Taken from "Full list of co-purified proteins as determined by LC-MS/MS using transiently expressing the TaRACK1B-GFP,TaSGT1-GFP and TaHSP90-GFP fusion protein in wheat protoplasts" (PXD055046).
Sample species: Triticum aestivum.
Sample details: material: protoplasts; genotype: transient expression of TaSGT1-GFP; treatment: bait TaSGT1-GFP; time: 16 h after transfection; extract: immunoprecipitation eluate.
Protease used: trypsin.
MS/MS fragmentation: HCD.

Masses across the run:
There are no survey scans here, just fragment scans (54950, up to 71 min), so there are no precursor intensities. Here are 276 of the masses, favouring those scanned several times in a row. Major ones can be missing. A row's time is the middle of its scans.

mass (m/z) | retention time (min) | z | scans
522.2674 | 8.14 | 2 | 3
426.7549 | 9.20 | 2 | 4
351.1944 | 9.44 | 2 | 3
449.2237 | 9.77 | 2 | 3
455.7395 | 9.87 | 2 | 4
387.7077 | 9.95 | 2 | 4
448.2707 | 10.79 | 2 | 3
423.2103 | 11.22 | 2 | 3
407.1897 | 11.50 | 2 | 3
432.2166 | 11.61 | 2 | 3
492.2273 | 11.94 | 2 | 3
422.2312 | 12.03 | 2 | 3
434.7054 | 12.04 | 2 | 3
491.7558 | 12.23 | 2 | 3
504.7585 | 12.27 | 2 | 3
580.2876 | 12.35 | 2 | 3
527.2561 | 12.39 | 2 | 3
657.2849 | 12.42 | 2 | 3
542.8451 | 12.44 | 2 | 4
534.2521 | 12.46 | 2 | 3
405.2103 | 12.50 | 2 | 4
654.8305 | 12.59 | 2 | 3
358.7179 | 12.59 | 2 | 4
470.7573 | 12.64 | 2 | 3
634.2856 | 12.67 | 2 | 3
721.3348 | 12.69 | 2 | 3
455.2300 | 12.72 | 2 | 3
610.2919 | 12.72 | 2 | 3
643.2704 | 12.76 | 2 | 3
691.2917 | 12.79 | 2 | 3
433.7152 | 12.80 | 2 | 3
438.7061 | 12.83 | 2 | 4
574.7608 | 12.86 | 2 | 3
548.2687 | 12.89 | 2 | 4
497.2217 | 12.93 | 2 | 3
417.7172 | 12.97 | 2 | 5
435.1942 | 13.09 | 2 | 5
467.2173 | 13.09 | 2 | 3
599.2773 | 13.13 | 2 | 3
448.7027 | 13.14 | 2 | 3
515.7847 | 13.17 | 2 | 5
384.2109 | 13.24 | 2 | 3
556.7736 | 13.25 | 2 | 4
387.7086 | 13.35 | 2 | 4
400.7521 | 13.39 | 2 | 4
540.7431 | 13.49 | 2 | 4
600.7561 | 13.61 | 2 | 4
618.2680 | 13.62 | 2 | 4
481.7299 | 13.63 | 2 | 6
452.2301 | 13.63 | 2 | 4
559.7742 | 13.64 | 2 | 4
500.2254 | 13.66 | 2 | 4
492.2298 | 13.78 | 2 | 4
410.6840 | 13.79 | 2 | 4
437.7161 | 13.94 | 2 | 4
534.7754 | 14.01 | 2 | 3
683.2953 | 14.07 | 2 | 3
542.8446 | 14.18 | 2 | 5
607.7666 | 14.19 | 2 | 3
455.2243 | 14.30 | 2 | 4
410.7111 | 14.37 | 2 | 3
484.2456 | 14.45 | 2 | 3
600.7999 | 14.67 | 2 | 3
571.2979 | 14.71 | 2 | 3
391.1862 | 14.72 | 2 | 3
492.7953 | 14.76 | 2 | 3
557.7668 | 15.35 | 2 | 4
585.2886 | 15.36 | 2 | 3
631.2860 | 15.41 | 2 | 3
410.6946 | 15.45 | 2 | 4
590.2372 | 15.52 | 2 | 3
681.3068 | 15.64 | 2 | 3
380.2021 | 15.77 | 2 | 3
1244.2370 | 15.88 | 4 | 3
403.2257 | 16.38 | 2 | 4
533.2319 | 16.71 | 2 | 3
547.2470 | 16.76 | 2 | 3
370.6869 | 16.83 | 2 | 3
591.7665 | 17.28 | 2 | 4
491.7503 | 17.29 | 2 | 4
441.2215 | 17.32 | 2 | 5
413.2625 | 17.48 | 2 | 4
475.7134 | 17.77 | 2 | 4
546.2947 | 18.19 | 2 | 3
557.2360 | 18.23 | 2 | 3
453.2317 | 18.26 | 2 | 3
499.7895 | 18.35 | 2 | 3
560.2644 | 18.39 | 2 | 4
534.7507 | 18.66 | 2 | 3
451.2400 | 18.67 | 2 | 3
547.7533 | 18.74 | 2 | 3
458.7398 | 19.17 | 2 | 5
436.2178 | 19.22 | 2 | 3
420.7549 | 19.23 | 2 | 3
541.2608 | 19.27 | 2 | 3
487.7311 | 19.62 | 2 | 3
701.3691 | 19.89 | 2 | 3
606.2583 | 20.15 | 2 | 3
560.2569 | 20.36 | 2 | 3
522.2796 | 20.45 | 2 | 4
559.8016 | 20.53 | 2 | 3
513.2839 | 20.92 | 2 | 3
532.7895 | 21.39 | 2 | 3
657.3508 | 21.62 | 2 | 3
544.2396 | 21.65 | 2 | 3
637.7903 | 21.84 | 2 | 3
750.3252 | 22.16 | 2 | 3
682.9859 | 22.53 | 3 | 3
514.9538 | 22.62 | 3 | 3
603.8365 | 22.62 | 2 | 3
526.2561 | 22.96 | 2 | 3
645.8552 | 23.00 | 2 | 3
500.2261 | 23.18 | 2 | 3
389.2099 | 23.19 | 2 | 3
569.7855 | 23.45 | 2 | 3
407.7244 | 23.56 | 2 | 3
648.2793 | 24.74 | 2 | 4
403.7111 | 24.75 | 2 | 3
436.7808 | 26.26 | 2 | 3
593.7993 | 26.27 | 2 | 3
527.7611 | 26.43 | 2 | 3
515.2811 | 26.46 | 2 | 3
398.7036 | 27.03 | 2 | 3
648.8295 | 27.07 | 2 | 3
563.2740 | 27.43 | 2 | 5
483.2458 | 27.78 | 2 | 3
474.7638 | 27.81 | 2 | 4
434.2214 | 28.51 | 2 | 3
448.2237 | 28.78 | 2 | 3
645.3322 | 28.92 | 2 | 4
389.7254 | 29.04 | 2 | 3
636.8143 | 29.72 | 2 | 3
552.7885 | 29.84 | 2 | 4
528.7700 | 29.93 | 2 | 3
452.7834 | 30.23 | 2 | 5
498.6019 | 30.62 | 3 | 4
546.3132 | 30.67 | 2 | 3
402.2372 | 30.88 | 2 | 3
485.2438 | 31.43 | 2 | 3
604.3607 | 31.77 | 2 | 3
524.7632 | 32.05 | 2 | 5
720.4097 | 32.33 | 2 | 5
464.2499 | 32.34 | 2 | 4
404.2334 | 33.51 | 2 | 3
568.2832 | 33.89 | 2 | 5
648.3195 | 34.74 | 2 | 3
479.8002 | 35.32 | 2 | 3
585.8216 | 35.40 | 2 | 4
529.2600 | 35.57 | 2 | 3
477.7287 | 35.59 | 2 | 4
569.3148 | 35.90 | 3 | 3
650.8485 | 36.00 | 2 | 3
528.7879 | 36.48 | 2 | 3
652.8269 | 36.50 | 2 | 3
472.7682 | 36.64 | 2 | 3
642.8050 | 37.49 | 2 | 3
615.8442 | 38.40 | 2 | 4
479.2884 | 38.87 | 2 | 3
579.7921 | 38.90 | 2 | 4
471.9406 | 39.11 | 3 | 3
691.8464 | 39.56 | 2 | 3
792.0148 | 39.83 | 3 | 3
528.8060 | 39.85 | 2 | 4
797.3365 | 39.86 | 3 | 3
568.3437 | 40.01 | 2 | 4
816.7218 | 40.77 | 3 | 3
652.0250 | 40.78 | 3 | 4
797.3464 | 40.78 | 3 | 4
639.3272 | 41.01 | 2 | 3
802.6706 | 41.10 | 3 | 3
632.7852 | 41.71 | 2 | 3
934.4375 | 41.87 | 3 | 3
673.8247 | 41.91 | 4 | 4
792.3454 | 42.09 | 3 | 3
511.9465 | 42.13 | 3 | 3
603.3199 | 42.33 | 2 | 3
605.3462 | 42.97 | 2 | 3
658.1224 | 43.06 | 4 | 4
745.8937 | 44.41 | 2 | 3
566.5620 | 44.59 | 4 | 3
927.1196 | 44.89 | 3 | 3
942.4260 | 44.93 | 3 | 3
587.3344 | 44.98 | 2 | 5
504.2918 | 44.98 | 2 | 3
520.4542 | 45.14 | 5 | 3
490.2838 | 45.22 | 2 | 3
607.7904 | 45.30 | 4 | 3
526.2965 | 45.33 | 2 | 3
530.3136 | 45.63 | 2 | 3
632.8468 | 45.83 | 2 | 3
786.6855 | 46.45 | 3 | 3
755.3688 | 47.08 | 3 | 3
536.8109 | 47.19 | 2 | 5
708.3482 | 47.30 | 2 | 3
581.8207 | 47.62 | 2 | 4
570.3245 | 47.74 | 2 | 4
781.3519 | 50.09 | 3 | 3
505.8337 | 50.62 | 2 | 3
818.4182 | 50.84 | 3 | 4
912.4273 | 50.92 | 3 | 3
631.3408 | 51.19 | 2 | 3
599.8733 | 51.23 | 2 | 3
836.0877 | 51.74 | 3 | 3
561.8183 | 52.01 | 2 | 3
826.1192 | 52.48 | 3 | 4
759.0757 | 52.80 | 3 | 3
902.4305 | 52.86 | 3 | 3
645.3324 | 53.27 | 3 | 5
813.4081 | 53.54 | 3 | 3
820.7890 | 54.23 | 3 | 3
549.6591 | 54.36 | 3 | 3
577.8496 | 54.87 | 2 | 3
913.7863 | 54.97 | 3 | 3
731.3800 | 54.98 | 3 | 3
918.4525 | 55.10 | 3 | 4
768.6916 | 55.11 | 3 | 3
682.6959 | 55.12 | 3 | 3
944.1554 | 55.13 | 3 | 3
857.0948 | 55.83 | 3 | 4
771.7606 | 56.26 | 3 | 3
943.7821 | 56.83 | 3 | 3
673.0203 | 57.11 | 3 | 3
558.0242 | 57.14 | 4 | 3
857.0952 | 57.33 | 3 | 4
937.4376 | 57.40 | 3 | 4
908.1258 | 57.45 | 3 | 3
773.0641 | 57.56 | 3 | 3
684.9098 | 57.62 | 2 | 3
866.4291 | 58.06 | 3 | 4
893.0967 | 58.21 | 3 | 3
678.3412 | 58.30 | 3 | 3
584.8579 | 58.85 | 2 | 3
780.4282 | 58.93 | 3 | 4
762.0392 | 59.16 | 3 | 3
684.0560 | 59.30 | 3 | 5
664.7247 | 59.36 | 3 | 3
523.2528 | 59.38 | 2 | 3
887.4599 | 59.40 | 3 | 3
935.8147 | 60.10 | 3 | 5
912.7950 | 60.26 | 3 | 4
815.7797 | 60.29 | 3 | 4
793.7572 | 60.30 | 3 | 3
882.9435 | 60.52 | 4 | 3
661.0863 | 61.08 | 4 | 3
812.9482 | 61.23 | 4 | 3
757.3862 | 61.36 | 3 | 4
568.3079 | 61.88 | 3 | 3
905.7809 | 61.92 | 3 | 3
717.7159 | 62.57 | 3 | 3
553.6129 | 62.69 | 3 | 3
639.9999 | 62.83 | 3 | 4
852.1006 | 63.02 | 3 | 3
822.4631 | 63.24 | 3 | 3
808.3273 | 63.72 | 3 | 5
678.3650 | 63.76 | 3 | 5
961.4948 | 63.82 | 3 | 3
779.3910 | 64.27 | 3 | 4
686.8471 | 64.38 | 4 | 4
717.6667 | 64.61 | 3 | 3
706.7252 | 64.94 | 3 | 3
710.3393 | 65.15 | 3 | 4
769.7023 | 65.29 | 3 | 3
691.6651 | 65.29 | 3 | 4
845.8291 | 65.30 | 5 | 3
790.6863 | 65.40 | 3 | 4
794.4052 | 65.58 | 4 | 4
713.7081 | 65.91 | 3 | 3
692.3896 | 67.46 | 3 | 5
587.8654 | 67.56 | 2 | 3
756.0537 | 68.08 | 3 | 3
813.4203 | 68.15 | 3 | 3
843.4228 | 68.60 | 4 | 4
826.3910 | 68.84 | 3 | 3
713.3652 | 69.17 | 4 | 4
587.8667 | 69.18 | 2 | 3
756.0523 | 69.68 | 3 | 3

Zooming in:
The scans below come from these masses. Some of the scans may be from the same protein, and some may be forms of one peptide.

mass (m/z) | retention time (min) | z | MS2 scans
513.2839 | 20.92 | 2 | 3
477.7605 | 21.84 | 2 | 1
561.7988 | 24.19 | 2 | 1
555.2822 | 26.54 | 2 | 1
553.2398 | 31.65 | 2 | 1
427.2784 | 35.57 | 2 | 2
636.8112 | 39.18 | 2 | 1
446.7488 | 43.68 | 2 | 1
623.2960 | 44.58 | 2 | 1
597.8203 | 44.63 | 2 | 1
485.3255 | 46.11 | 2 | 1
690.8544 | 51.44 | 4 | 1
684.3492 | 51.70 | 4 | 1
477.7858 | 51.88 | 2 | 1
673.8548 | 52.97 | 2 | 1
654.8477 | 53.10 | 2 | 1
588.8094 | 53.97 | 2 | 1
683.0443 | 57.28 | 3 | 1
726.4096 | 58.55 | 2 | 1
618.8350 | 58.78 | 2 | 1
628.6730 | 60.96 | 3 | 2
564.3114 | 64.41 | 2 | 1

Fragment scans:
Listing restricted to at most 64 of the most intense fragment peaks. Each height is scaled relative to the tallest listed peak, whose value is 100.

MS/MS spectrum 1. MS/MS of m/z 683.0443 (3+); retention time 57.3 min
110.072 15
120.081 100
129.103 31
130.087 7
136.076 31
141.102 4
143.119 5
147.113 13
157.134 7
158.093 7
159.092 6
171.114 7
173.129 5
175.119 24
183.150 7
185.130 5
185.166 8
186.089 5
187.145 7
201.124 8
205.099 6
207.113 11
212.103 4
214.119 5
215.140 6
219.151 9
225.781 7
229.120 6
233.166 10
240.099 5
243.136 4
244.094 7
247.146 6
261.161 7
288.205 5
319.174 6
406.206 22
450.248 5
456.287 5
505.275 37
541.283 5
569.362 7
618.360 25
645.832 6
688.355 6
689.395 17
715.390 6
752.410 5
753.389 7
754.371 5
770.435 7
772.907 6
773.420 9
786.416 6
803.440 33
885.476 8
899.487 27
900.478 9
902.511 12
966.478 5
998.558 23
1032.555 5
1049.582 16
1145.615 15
Top candidate: KLDVLSNEVFVNALVSSGR
How sure: 99%
From: Fructose-1,6-bisphosphatase, cytosolic (CFC21_037065, A0A9R1G0Q2)
Fragment assignments:
* 175.119 = y1
* 319.174 = y3
* 406.206 = y4
* 505.275 = y5
* 618.360 = y6
* 689.395 = y7
* 803.440 = y8
* 902.511 = y9
* 1049.582 = y10
* 456.287 = b4
* 569.362 = b5
* 770.435 = b7
* 899.487 = b8
* 450.248 = b8(2+)
* 998.558 = b9
* 1145.615 = b10
* 715.390 = b13(2+)
* 158.093 = y1-NH3
* 786.416 = y8-NH3
* 885.476 = y9-NH3
* 1032.555 = y10-NH3
* 157.134 = internal-AL-CO
* 173.129 = internal-LS-CO
* 185.130 = internal-AL
* 186.089 = internal-NA
* 201.124 = internal-LS
* 214.119 = internal-VN
* 219.151 = internal-VF-CO
* 229.120 = internal-LD
* 244.094 = internal-NE
* 247.146 = internal-VF
* 120.081 = F immonium

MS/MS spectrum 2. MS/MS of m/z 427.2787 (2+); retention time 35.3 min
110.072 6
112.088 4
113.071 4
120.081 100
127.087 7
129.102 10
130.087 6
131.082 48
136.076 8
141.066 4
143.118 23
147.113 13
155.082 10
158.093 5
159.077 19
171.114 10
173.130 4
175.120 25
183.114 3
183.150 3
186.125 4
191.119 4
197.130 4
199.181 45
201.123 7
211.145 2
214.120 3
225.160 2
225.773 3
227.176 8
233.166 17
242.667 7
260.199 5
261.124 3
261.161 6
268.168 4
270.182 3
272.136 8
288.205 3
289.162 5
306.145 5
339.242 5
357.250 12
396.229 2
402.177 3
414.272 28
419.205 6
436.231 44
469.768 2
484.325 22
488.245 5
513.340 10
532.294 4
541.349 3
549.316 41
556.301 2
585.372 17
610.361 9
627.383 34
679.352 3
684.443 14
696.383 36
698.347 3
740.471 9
Top candidate: LINVGPLK
How sure: 98%
From: Cleavage and polyadenylation specificity factor 160 kDa subunit (LOC123187189, A0A3B6ARS1)
Fragment assignments:
* 147.113 = y1
* 260.199 = y2
* 357.250 = y3
* 414.272 = y4
* 513.340 = y5
* 627.383 = y6
* 740.471 = y7
* 227.176 = b2
* 129.102 = y1-H2O
* 130.087 = y1-NH3
* 339.242 = y3-H2O
* 610.361 = y6-NH3
* 199.181 = a2
* 268.168 = internal-GPL

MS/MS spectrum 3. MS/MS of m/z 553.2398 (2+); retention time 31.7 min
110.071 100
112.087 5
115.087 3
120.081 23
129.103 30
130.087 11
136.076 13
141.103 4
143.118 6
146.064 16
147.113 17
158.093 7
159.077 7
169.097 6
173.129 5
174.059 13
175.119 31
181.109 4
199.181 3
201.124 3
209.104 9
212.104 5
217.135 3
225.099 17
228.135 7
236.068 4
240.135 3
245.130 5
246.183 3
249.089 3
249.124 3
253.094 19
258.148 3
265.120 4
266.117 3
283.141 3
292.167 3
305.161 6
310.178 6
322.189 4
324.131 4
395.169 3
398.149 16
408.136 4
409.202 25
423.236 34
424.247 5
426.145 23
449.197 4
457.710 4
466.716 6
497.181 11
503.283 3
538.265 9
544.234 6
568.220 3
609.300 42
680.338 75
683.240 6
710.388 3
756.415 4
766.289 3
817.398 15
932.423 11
Top candidate: [Acetyl]-MDHAADTFR
How sure: 99%
From: Fructose-1,6-bisphosphatase, cytosolic (CFC21_037065, A0A9R1G0Q2)
Fragment assignments:
* 175.119 = y1
* 322.189 = y2
* 423.236 = y3
* 538.265 = y4
* 609.300 = y5
* 680.338 = y6
* 817.398 = y7
* 409.202 = y7(2+)
* 932.423 = y8
* 466.716 = y8(2+)
* 174.059 = b1
* 426.145 = b3
* 497.181 = b4
* 568.220 = b5
* 683.240 = b6
* 158.093 = y1-NH3
* 305.161 = y2-NH3
* 457.710 = y8-H2O(2+)
* 408.136 = b3-H2O
* 766.289 = b7-H2O
* 146.064 = a1
* 398.149 = a3
* 544.234 = precursor-H2O(2+)
* 181.109 = internal-HA-CO
* 209.104 = internal-HA
* 225.099 = internal-DH-CO
* 249.124 = internal-TF
* 253.094 = internal-DH
* 324.131 = internal-DHA
* 395.169 = internal-DHAA
* 110.071 = H immonium
* 112.087 = R-NH3 immonium
* 120.081 = F immonium

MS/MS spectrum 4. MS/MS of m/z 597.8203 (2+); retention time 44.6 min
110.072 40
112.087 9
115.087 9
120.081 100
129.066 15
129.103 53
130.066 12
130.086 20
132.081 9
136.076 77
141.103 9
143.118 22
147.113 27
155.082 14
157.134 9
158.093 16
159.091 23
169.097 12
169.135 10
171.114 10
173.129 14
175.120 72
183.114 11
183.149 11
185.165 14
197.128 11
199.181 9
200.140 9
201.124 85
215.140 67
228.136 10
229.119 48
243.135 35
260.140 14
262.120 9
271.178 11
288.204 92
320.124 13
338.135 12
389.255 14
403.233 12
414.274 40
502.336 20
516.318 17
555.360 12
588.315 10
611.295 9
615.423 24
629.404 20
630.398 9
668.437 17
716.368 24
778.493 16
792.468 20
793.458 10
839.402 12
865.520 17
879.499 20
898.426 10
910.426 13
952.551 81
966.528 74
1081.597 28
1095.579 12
Top candidate: VESSYLIDLR
How sure: 99%
From: Cleavage and polyadenylation specificity factor 160 kDa subunit (LOC123187189, A0A3B6ARS1)
Fragment assignments:
* 175.120 = y1
* 288.204 = y2
* 403.233 = y3
* 516.318 = y4
* 629.404 = y5
* 792.468 = y6
* 879.499 = y7
* 966.528 = y8
* 1095.579 = y9
* 229.119 = b2
* 158.093 = y1-NH3
* 271.178 = y2-NH3
* 201.124 = a2
* 320.124 = internal-SSY-H2O
* 338.135 = internal-SSY
* 112.087 = R-NH3 immonium
* 136.076 = Y immonium

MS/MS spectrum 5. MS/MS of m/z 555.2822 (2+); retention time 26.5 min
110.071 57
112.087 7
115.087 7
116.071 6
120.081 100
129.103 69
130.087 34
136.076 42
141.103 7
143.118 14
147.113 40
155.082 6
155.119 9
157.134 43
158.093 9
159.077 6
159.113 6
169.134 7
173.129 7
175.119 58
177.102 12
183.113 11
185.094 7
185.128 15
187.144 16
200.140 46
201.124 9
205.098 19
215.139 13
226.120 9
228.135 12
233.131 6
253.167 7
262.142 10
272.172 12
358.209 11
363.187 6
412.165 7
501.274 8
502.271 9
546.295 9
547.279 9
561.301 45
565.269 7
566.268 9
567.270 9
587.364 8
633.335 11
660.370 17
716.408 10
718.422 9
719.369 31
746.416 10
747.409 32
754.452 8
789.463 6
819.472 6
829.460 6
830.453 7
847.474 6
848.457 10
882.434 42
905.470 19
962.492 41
Top candidate: NLYGTGSLER
How sure: 90%
From: glutathione transferase (CFC21_059252, A0A9R1KEG7)
Fragment assignments:
* 175.119 = y1
* 561.301 = y5
* 719.369 = y7
* 882.434 = y8
* 228.135 = b2
* 158.093 = y1-NH3
* 200.140 = a2
* 112.087 = R-NH3 immonium
* 136.076 = Y immonium

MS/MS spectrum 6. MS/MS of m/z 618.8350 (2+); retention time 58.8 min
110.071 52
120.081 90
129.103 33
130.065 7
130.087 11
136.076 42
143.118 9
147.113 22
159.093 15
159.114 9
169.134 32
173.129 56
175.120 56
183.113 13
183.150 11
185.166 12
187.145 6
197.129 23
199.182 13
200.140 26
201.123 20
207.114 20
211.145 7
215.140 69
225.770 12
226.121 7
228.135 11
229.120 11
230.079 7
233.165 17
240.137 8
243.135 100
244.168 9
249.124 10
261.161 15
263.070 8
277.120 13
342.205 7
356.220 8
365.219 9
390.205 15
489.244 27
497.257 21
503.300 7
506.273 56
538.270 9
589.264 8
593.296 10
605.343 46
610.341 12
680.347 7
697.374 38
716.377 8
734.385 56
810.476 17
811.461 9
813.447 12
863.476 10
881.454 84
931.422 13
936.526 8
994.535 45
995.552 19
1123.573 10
Top candidate: LEIFEVPSFR
How sure: 99%
From: Cleavage and polyadenylation specificity factor 160 kDa subunit (LOC123187189, A0A3B6ARS1)
Fragment assignments:
* 175.120 = y1
* 506.273 = y4
* 605.343 = y5
* 734.385 = y6
* 881.454 = y7
* 994.535 = y8
* 1123.573 = y9
* 243.135 = b2
* 356.220 = b3
* 489.244 = y4-NH3
* 716.377 = y6-H2O
* 215.140 = a2
* 169.134 = internal-VP-CO
* 197.129 = internal-VP
* 201.123 = internal-EV-CO
* 229.120 = internal-EV
* 233.165 = internal-IF-CO
* 249.124 = internal-FE-CO
* 261.161 = internal-IF
* 277.120 = internal-FE
* 390.205 = internal-EIF
* 120.081 = F immonium

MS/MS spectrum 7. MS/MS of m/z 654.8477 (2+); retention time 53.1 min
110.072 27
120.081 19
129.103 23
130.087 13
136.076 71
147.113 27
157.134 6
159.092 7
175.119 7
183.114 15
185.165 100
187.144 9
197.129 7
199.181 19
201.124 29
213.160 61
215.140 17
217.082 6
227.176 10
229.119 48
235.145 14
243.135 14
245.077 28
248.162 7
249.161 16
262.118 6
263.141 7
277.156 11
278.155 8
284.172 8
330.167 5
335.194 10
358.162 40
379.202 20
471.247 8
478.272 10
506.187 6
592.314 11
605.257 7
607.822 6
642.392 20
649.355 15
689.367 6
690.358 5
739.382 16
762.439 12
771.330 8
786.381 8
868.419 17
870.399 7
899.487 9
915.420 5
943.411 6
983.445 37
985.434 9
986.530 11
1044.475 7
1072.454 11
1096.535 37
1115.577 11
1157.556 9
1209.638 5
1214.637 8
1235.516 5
Top candidate: VLLDEFNVTMK
How sure: 99%
From: GS catalytic domain-containing protein (LOC123044668, A0A3B5XXL3)
Fragment assignments:
* 147.113 = y1
* 278.155 = y2
* 379.202 = y3
* 478.272 = y4
* 592.314 = y5
* 739.382 = y6
* 868.419 = y7
* 983.445 = y8
* 1096.535 = y9
* 1209.638 = y10
* 213.160 = b2
* 129.103 = y1-H2O
* 130.087 = y1-NH3
* 185.165 = a2
* 358.162 = internal-LDE
* 471.247 = internal-LLDE
* 506.187 = internal-DEFN
* 120.081 = F immonium

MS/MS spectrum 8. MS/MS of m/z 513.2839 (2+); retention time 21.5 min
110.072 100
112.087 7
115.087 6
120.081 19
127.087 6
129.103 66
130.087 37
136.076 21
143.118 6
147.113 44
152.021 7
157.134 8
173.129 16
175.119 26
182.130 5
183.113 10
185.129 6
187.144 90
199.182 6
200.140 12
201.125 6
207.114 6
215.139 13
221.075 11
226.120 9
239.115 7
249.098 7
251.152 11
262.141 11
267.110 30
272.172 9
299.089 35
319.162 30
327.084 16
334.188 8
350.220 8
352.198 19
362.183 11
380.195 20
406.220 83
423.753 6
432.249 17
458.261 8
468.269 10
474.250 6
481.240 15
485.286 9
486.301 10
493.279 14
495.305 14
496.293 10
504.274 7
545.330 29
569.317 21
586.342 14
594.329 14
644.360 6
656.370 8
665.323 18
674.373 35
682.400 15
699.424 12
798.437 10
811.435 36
Top candidate: TLHELIGDK
How sure: 99%
From: GS catalytic domain-containing protein (LOC123044668, A0A3B5XXL3)
Fragment assignments:
* 147.113 = y1
* 262.141 = y2
* 319.162 = y3
* 432.249 = y4
* 545.330 = y5
* 674.373 = y6
* 811.435 = y7
* 406.220 = y7(2+)
* 215.139 = b2
* 352.198 = b3
* 481.240 = b4
* 594.329 = b5
* 129.103 = y1-H2O
* 130.087 = y1-NH3
* 656.370 = y6-H2O
* 334.188 = b3-H2O
* 187.144 = a2
* 504.274 = precursor-H2O(2+)
* 239.115 = internal-HE-CO
* 249.098 = internal-HE-H2O
* 251.152 = internal-LH
* 267.110 = internal-HE
* 362.183 = internal-LHE-H2O
* 380.195 = internal-LHE
* 493.279 = internal-LHEL
* 110.072 = H immonium

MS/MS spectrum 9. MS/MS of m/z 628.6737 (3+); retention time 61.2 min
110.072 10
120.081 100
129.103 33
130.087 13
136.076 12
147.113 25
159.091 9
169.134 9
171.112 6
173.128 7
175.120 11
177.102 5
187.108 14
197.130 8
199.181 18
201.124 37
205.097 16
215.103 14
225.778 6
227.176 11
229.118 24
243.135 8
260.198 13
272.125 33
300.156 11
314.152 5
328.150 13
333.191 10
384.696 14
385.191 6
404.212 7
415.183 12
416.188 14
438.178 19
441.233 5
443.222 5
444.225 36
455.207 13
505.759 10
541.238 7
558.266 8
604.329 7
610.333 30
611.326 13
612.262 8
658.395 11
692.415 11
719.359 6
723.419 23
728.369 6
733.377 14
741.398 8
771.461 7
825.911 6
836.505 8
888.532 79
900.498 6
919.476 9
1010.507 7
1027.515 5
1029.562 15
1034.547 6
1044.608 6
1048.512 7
Top candidate: RLPQDLLESVESLAADK
How sure: 99%
From: GS catalytic domain-containing protein (LOC123044668, A0A3B5XXL3)
Fragment assignments:
* 147.113 = y1
* 404.212 = y4
* 604.329 = y6
* 733.377 = y7
* 919.476 = y9
* 1048.512 = y10
* 610.333 = b5
* 723.419 = b6
* 836.505 = b7
* 129.103 = y1-H2O
* 130.087 = y1-NH3
* 175.120 = b3-H2O(2+)
* 1034.547 = b9-H2O

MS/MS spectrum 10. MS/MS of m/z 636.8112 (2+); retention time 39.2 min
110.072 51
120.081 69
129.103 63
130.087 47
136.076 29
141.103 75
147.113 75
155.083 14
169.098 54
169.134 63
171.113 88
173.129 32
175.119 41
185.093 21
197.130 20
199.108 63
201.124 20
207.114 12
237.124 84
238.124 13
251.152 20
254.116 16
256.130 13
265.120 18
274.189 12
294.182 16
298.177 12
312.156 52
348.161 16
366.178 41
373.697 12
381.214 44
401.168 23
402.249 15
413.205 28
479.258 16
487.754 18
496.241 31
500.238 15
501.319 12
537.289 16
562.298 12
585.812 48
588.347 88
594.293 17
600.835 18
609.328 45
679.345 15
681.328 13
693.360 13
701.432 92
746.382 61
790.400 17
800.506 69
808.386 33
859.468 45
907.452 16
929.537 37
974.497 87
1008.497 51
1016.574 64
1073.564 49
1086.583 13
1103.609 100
Top candidate: TYTVEEFEVR
How sure: 99%
From: Cleavage and polyadenylation specificity factor 160 kDa subunit (LOC123187189, A0A3B6ARS1)
Fragment assignments:
* 175.119 = y1
* 274.189 = y2
* 679.345 = y5
* 808.386 = y6
* 907.452 = y7
* 1008.497 = y8
* 265.120 = b2
* 496.241 = y8-NH3(2+)
* 348.161 = b3-H2O
* 237.124 = a2
* 120.081 = F immonium
* 136.076 = Y immonium
Likely co-fragmented peptide: TPVDLHLDSFK (2+, m/z 636.33): y1 147.113, b2 199.108, y2 294.182, b3 298.177, y3 381.214, b4 413.205, y5 609.328, y6 746.382, y7 859.468, y8 974.497, y9 1073.564

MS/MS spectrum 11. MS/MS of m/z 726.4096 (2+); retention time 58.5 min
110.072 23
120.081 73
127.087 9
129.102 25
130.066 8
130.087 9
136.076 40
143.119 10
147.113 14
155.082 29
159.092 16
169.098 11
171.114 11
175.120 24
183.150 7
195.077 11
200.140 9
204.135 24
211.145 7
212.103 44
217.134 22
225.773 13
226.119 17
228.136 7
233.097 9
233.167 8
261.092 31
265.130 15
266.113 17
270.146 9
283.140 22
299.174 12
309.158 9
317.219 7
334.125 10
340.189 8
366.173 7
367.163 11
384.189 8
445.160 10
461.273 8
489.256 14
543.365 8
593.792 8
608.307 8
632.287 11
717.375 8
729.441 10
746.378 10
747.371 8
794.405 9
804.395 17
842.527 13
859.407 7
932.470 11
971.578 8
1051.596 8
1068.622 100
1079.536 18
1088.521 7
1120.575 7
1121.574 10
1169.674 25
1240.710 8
Top candidate: NPATPELWLAAIR
How sure: 90%
From: Uncharacterized protein (A0A3B5XYL5)
Fragment assignments:
* 175.120 = y1
* 543.365 = y5
* 729.441 = y6
* 842.527 = y7
* 971.578 = y8
* 1068.622 = y9
* 1169.674 = y10
* 1240.710 = y11
* 212.103 = b2
* 283.140 = b3
* 384.189 = b4
* 1051.596 = y9-NH3
* 195.077 = b2-NH3
* 265.130 = b3-H2O
* 266.113 = b3-NH3
* 367.163 = b4-NH3
* 270.146 = internal-PAT
* 340.189 = internal-PEL
* 159.092 = W immonium
Likely co-fragmented peptide: VAQWM[Oxidation]LPFPGATSYM[Oxidation]GSIGK (3+, m/z 725.03): y1 147.113, b2 171.114, y2 204.135, b3 299.174, y3 317.219, y5 461.273, y6 608.307, b5 632.287

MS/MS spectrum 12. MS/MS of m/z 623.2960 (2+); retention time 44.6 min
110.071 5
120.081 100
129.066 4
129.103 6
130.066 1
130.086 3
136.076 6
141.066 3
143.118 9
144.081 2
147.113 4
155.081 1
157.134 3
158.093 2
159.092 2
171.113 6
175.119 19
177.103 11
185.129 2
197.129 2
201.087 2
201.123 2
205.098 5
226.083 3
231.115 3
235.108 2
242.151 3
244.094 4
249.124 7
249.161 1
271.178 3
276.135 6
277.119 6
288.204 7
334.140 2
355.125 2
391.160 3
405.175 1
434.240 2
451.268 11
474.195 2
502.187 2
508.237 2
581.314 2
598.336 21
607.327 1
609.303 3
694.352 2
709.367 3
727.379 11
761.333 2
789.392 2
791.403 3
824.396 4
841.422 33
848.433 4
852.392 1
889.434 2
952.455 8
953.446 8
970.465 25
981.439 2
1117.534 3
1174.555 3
Top candidate: AGFENEFYLR
How sure: 99%
From: GS catalytic domain-containing protein (LOC123044668, A0A3B5XXL3)
Fragment assignments:
* 175.119 = y1
* 288.204 = y2
* 451.268 = y3
* 598.336 = y4
* 727.379 = y5
* 841.422 = y6
* 970.465 = y7
* 1117.534 = y8
* 1174.555 = y9
* 129.066 = b2
* 276.135 = b3
* 405.175 = b4
* 158.093 = y1-NH3
* 271.178 = y2-NH3
* 434.240 = y3-NH3
* 581.314 = y4-NH3
* 709.367 = y5-H2O
* 824.396 = y6-NH3
* 952.455 = y7-H2O
* 953.446 = y7-NH3
* 177.103 = internal-GF-CO
* 205.098 = internal-GF
* 226.083 = internal-EN-H2O
* 244.094 = internal-EN
* 249.124 = internal-FE-CO
* 277.119 = internal-FE
* 334.140 = internal-GFE
* 391.160 = internal-FEN
* 120.081 = F immonium
* 136.076 = Y immonium
Likely co-fragmented peptide: VSDHGLPTLVGPSFSPTR (3+, m/z 623.00): b6 609.303, y6 694.352, y7 791.403, y8 848.433

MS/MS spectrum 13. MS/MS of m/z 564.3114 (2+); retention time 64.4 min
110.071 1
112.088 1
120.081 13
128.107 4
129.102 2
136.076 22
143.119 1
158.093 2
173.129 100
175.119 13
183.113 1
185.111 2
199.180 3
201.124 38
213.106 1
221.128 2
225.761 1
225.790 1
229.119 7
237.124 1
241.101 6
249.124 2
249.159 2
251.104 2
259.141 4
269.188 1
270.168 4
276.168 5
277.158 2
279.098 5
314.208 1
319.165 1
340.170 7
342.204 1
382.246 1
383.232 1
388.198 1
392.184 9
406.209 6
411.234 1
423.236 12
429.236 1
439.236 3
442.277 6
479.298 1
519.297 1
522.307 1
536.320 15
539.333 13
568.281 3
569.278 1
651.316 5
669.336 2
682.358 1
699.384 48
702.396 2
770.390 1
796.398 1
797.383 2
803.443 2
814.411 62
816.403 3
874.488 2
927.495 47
Top candidate: SLIDYLFTR
How sure: 90%
From: GS catalytic domain-containing protein (LOC123044668, A0A3B5XXL3)
Fragment assignments:
* 175.119 = y1
* 276.168 = y2
* 423.236 = y3
* 536.320 = y4
* 699.384 = y5
* 814.411 = y6
* 927.495 = y7
* 201.124 = b2
* 314.208 = b3
* 429.236 = b4
* 158.093 = y1-NH3
* 259.141 = y2-NH3
* 406.209 = y3-NH3
* 519.297 = y4-NH3
* 682.358 = y5-NH3
* 796.398 = y6-H2O
* 797.383 = y6-NH3
* 183.113 = b2-H2O
* 173.129 = a2
* 221.128 = internal-FT-CO
* 229.119 = internal-ID
* 249.124 = internal-FT
* 249.159 = internal-YL-CO
* 251.104 = internal-DY-CO
* 277.158 = internal-YL
* 279.098 = internal-DY
* 342.204 = internal-LID
* 392.184 = internal-IDY
* 112.088 = R-NH3 immonium
* 120.081 = F immonium
* 136.076 = Y immonium

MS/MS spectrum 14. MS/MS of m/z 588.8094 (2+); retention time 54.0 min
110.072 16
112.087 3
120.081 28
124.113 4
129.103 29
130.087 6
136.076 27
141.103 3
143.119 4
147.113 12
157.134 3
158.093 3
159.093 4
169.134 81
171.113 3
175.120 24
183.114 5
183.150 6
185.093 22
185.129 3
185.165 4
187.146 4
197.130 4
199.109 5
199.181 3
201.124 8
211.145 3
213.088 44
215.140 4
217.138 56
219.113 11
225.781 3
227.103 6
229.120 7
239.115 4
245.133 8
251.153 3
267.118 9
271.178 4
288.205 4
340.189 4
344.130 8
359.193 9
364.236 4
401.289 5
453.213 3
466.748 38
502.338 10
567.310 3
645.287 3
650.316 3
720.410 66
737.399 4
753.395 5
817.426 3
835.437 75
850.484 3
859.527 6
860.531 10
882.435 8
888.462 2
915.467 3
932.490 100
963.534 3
Top candidate: LMPDMSTLLR
How sure: 99%
From: GS catalytic domain-containing protein (LOC123044668, A0A3B5XXL3)
Fragment assignments:
* 175.120 = y1
* 288.205 = y2
* 401.289 = y3
* 502.338 = y4
* 720.410 = y6
* 835.437 = y7
* 932.490 = y8
* 466.748 = y8(2+)
* 245.133 = b2
* 158.093 = y1-NH3
* 271.178 = y2-NH3
* 817.426 = y7-H2O
* 915.467 = y8-NH3
* 217.138 = a2
* 185.093 = internal-PD-CO
* 187.146 = internal-TL-CO
* 197.130 = internal-TL-H2O
* 213.088 = internal-PD
* 215.140 = internal-TL
* 344.130 = internal-MPD
* 112.087 = R-NH3 immonium

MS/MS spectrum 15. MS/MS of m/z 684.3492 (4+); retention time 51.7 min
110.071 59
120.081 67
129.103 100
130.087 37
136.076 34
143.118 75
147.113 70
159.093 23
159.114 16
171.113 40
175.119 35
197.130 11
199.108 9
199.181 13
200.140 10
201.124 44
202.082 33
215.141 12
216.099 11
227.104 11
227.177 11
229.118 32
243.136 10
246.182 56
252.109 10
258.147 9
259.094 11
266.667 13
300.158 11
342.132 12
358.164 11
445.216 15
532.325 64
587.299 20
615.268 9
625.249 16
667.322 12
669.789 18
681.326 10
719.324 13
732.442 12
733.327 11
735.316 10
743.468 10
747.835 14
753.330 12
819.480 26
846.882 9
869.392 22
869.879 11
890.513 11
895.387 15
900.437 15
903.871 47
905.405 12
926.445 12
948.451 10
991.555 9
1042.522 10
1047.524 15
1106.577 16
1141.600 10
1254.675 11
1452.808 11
Top candidate: AVEETAAVDAHAHNLVDTASSLPFLR
How sure: 90%
From: a variant or close relative of GS catalytic domain-containing protein (LOC123044668, A0A3B5XXL3)
Fragment assignments:
* 175.119 = y1
* 532.325 = y4
* 266.667 = y4(2+)
* 732.442 = y6
* 819.480 = y7
* 890.513 = y8
* 991.555 = y9
* 1106.577 = y10
* 171.113 = b2
* 300.158 = b3
* 143.118 = a2
* 358.164 = internal-VEE
* 110.071 = H immonium
* 120.081 = F immonium

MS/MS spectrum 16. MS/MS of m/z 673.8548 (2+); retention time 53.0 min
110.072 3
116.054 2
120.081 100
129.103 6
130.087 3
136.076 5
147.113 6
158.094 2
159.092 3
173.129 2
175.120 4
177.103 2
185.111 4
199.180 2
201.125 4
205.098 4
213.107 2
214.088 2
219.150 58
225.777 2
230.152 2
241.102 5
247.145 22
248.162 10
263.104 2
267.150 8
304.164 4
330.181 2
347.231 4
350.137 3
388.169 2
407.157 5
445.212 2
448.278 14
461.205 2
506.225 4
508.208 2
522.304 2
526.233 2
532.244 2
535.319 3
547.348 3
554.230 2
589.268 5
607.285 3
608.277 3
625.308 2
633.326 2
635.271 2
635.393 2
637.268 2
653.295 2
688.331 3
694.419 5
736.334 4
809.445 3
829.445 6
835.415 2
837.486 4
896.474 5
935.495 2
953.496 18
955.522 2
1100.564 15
Top candidate: VFFGSDFVTVTK
How sure: 99%
Fragment assignments:
* 147.113 = y1
* 248.162 = y2
* 347.231 = y3
* 448.278 = y4
* 547.348 = y5
* 694.419 = y6
* 809.445 = y7
* 896.474 = y8
* 953.496 = y9
* 1100.564 = y10
* 247.145 = b2
* 653.295 = b6
* 129.103 = y1-H2O
* 130.087 = y1-NH3
* 230.152 = y2-H2O
* 935.495 = y9-H2O
* 219.150 = a2
* 173.129 = internal-VT-CO
* 177.103 = internal-FG-CO
* 201.125 = internal-VT
* 205.098 = internal-FG
* 263.104 = internal-DF
* 350.137 = internal-SDF
* 407.157 = internal-FGSD
* 120.081 = F immonium

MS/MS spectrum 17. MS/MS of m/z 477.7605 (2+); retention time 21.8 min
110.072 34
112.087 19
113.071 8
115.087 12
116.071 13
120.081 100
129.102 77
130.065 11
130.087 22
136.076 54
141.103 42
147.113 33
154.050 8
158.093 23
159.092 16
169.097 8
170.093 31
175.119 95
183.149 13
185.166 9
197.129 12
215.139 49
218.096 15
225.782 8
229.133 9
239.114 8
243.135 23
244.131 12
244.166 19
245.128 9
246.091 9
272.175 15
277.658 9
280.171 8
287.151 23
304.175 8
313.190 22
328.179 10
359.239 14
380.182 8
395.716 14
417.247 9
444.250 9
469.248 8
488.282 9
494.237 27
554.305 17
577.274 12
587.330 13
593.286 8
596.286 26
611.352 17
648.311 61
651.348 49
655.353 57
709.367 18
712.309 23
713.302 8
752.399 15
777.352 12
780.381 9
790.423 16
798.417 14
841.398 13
Top candidate: RFYEIAR
How sure: 99%
From: GS catalytic domain-containing protein (LOC123044668, A0A3B5XXL3)
Fragment assignments:
* 175.119 = y1
* 359.239 = y3
* 488.282 = y4
* 651.348 = y5
* 798.417 = y6
* 304.175 = b2
* 596.286 = b4
* 709.367 = b5
* 158.093 = y1-NH3
* 229.133 = y2-NH3
* 287.151 = b2-NH3
* 469.248 = precursor-NH3(2+)
* 112.087 = R-NH3 immonium
* 120.081 = F immonium
* 136.076 = Y immonium

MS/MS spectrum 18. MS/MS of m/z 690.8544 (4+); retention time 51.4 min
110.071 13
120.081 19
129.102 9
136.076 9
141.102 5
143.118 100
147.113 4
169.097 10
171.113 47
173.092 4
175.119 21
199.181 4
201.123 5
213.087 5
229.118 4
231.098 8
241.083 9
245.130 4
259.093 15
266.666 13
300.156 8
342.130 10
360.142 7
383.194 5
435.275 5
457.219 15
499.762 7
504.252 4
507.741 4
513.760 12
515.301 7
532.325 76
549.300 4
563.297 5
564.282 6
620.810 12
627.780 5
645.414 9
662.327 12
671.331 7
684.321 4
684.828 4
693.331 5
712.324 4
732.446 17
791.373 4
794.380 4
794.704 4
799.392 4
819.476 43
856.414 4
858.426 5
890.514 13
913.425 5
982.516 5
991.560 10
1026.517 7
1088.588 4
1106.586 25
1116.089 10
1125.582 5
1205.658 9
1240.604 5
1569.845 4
Top candidate: AVEETPAVDAHAHNLVDTASSLPFLR
How sure: 99%
From: GS catalytic domain-containing protein (LOC123044668, A0A3B5XXL3)
Fragment assignments:
* 175.119 = y1
* 435.275 = y3
* 532.325 = y4
* 266.666 = y4(2+)
* 645.414 = y5
* 732.446 = y6
* 819.476 = y7
* 890.514 = y8
* 991.560 = y9
* 1106.586 = y10
* 1205.658 = y11
* 1569.845 = y14
* 982.516 = y18(2+)
* 1116.089 = y21(2+)
* 171.113 = b2
* 300.156 = b3
* 515.301 = y4-NH3
* 1088.588 = y10-H2O
* 143.118 = a2
* 141.102 = internal-PA-CO
* 169.097 = internal-PA
* 173.092 = internal-TA
* 201.123 = internal-SL
* 213.087 = internal-ET-H2O
* 229.118 = internal-VE
* 231.098 = internal-ET
* 241.083 = internal-EE-H2O
* 245.130 = internal-PF
* 259.093 = internal-EE
* 342.130 = internal-EET-H2O
* 360.142 = internal-EET
* 383.194 = internal-PAVD
* 110.071 = H immonium
* 120.081 = F immonium

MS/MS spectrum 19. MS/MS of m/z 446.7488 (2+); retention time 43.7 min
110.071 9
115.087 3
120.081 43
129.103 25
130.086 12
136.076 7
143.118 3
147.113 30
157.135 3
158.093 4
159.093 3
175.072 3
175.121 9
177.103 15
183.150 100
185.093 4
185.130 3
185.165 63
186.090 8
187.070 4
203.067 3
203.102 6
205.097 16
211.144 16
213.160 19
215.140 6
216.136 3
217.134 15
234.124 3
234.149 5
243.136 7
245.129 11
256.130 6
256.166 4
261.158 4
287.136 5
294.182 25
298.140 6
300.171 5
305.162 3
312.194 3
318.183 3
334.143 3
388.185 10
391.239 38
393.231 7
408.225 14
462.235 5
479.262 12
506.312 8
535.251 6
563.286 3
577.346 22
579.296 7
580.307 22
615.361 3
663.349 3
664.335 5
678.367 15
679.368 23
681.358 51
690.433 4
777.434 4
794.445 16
Top candidate: DSIALAFR
How sure: 85%
Also possible: none of these 15%
From: Cleavage and polyadenylation specificity factor 160 kDa subunit (LOC123187189, A0A3B6ARS1)
Fragment assignments:
* 175.121 = y1
* 393.231 = y3
* 506.312 = y4
* 577.346 = y5
* 690.433 = y6
* 203.067 = b2
* 158.093 = y1-NH3
* 305.162 = y2-NH3
* 298.140 = b3-H2O
* 175.072 = a2
* 120.081 = F immonium

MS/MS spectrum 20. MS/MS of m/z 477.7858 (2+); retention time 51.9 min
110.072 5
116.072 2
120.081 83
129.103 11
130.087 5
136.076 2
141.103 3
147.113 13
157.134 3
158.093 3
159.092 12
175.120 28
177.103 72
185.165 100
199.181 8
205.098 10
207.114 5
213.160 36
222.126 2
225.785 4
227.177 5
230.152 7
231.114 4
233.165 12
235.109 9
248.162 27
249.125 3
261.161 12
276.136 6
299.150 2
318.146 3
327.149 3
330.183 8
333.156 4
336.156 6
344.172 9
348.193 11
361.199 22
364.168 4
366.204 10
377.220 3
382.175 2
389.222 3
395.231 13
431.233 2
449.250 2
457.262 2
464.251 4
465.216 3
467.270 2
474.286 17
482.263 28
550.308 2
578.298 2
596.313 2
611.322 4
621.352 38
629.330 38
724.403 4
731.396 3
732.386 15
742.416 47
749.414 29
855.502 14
Top candidate: VLLFSFTK
How sure: 99%
From: Cleavage and polyadenylation specificity factor 160 kDa subunit (LOC123187189, A0A3B6ARS1)
Fragment assignments:
* 147.113 = y1
* 248.162 = y2
* 395.231 = y3
* 482.263 = y4
* 629.330 = y5
* 742.416 = y6
* 855.502 = y7
* 213.160 = b2
* 129.103 = y1-H2O
* 130.087 = y1-NH3
* 230.152 = y2-H2O
* 377.220 = y3-H2O
* 464.251 = y4-H2O
* 611.322 = y5-H2O
* 724.403 = y6-H2O
* 185.165 = a2
* 199.181 = internal-LL-CO
* 207.114 = internal-FS-CO
* 227.177 = internal-LL
* 231.114 = internal-FT-H2O
* 233.165 = internal-LF-CO
* 235.109 = internal-FS
* 249.125 = internal-FT
* 261.161 = internal-LF
* 318.146 = internal-SFT-H2O
* 330.183 = internal-LFS-H2O
* 336.156 = internal-SFT
* 348.193 = internal-LFS
* 364.168 = internal-FSF-H2O
* 382.175 = internal-FSF
* 120.081 = F immonium

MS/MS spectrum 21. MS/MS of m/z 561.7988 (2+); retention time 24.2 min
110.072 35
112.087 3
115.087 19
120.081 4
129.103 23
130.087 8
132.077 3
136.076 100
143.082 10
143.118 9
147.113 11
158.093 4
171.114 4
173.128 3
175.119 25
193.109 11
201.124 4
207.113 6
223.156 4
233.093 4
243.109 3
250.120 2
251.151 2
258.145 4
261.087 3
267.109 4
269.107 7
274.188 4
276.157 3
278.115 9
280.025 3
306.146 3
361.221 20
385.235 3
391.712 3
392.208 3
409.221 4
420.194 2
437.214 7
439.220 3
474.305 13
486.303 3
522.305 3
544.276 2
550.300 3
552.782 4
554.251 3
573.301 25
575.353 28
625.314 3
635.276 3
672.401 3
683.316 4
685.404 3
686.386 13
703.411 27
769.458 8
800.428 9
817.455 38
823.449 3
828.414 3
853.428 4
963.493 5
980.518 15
Top candidate: GLEHIPDSVR
How sure: 99%
From: Uncharacterized protein (A0A3B5XYL5)
Fragment assignments:
* 175.119 = y1
* 274.188 = y2
* 361.221 = y3
* 573.301 = y5
* 686.386 = y6
* 823.449 = y7
* 171.114 = b2
* 437.214 = b4
* 550.300 = b5
* 158.093 = y1-NH3
* 143.118 = a2
* 409.221 = a4
* 522.305 = a5
* 110.072 = H immonium
* 112.087 = R-NH3 immonium
Likely co-fragmented peptide: HMSLVDYEK (2+, m/z 561.27): y1 147.113, b2 269.107, y2 276.157, y3 439.220, y4 554.251, b6 683.316, y7 853.428

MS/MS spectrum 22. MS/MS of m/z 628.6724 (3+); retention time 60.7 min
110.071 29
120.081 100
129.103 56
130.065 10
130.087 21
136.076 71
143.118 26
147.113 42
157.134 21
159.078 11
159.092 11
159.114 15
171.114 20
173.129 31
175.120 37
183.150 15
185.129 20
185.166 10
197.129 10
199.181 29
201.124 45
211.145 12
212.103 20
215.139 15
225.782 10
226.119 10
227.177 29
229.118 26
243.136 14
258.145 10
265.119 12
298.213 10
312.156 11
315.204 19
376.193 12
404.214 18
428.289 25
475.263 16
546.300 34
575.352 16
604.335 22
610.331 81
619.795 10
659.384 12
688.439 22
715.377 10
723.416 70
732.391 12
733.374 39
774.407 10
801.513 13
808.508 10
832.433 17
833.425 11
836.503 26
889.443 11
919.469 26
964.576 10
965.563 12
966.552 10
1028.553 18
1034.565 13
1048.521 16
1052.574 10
Same precursor as scan 9. Shared peaks include scan 9's b6, b7, y1, y4, y6, y7, y9 and y10.
Top candidate: RLPQDLLESVESLAADK
How sure: 99%
From: GS catalytic domain-containing protein (LOC123044668, A0A3B5XXL3)
Fragment assignments:
* 147.113 = y1
* 404.214 = y4
* 604.335 = y6
* 733.374 = y7
* 919.469 = y9
* 1048.521 = y10
* 610.331 = b5
* 723.416 = b6
* 836.503 = b7
* 1052.574 = b9
* 129.103 = y1-H2O
* 130.087 = y1-NH3
* 175.120 = b3-H2O(2+)
* 1034.565 = b9-H2O
* 732.391 = b13-NH3(2+)
* 808.508 = a7

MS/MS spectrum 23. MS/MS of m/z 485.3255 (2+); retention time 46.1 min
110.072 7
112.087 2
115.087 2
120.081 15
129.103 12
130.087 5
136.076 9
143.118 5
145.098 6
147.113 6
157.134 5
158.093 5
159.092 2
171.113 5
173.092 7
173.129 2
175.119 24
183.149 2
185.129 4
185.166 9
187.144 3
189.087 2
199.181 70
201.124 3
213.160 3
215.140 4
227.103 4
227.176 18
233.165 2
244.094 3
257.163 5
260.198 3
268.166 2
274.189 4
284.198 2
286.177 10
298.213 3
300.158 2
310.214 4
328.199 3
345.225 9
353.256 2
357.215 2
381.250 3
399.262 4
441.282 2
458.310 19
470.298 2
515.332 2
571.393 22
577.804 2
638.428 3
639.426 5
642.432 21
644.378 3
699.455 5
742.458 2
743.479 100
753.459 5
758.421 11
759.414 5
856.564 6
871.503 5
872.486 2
Top candidate: LITAIIAVR
How sure: 99%
From: GS catalytic domain-containing protein (LOC123044668, A0A3B5XXL3)
Fragment assignments:
* 175.119 = y1
* 274.189 = y2
* 345.225 = y3
* 458.310 = y4
* 571.393 = y5
* 642.432 = y6
* 743.479 = y7
* 856.564 = y8
* 227.176 = b2
* 399.262 = b4
* 158.093 = y1-NH3
* 257.163 = y2-NH3
* 328.199 = y3-NH3
* 441.282 = y4-NH3
* 310.214 = b3-H2O
* 381.250 = b4-H2O
* 199.181 = a2
* 143.118 = internal-AV-CO
* 145.098 = internal-TA-CO
* 157.134 = internal-AI-CO
* 171.113 = internal-AV
* 173.092 = internal-TA
* 185.129 = internal-AI
* 187.144 = internal-IT-CO
* 215.140 = internal-IT
* 268.166 = internal-ITA-H2O
* 284.198 = internal-IAV
* 286.177 = internal-ITA
* 298.213 = internal-AII
* 112.087 = R-NH3 immonium

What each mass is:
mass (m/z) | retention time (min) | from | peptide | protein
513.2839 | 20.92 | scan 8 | TLHELIGDK | GS catalytic domain-containing protein (A0A3B5XXL3)
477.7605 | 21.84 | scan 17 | RFYEIAR | GS catalytic domain-containing protein (A0A3B5XXL3)
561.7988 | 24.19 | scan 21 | GLEHIPDSVR | Uncharacterized protein (A0A3B5XYL5)
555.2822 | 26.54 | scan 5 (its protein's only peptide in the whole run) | NLYGTGSLER | glutathione transferase (A0A9R1KEG7) (rests on one peptide)
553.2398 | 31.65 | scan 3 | [Acetyl]-MDHAADTFR | Fructose-1,6-bisphosphatase, cytosolic (A0A9R1G0Q2)
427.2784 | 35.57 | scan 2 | LINVGPLK | Cleavage and polyadenylation specificity factor 160 kDa subunit (A0A3B6ARS1)
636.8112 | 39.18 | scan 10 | TYTVEEFEVR | Cleavage and polyadenylation specificity factor 160 kDa subunit (A0A3B6ARS1)
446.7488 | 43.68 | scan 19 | DSIALAFR | Cleavage and polyadenylation specificity factor 160 kDa subunit (A0A3B6ARS1)
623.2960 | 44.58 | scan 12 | AGFENEFYLR | GS catalytic domain-containing protein (A0A3B5XXL3)
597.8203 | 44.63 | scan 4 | VESSYLIDLR | Cleavage and polyadenylation specificity factor 160 kDa subunit (A0A3B6ARS1)
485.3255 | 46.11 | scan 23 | LITAIIAVR | GS catalytic domain-containing protein (A0A3B5XXL3)
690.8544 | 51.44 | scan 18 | AVEETPAVDAHAHNLVDTASSLPFLR | GS catalytic domain-containing protein (A0A3B5XXL3)
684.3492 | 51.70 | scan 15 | AVEETAAVDAHAHNLVDTASSLPFLR | a variant or close relative of GS catalytic domain-containing protein (A0A3B5XXL3)
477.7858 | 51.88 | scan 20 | VLLFSFTK | Cleavage and polyadenylation specificity factor 160 kDa subunit (A0A3B6ARS1)
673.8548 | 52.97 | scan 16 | VFFGSDFVTVTK | -
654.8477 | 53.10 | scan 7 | VLLDEFNVTMK | GS catalytic domain-containing protein (A0A3B5XXL3)
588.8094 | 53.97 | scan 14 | LMPDMSTLLR | GS catalytic domain-containing protein (A0A3B5XXL3)
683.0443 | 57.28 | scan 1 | KLDVLSNEVFVNALVSSGR | Fructose-1,6-bisphosphatase, cytosolic (A0A9R1G0Q2)
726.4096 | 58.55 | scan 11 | NPATPELWLAAIR | Uncharacterized protein (A0A3B5XYL5)
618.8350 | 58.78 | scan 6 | LEIFEVPSFR | Cleavage and polyadenylation specificity factor 160 kDa subunit (A0A3B6ARS1)
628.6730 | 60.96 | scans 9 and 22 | RLPQDLLESVESLAADK | GS catalytic domain-containing protein (A0A3B5XXL3)
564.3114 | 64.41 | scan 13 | SLIDYLFTR | GS catalytic domain-containing protein (A0A3B5XXL3)

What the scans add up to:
- Scans 1 and 3: 2 peptides of Fructose-1,6-bisphosphatase, cytosolic (CFC21_037065, A0A9R1G0Q2). These scans cover residues 1-9 and 75-93 of its 344 residues.
- Scans 2, 4, 6, 10, 19 and 20: 6 peptides of Cleavage and polyadenylation specificity factor 160 kDa subunit (LOC123187189, A0A3B6ARS1). These scans cover residues 140-147, 239-248, 518-525, 792-801, 1071-1080 and 1143-1150 of its 1437 residues.
- Scans 7, 8, 9, 12, 13, 14, 15, 17, 18, 22 and 23: 10 peptides of GS catalytic domain-containing protein (LOC123044668, A0A3B5XXL3) or of its close relatives.
- Scans 11 and 21: 2 peptides of Uncharacterized protein (A0A3B5XYL5). These scans cover residues 403-412 and 780-792 of its 843 residues.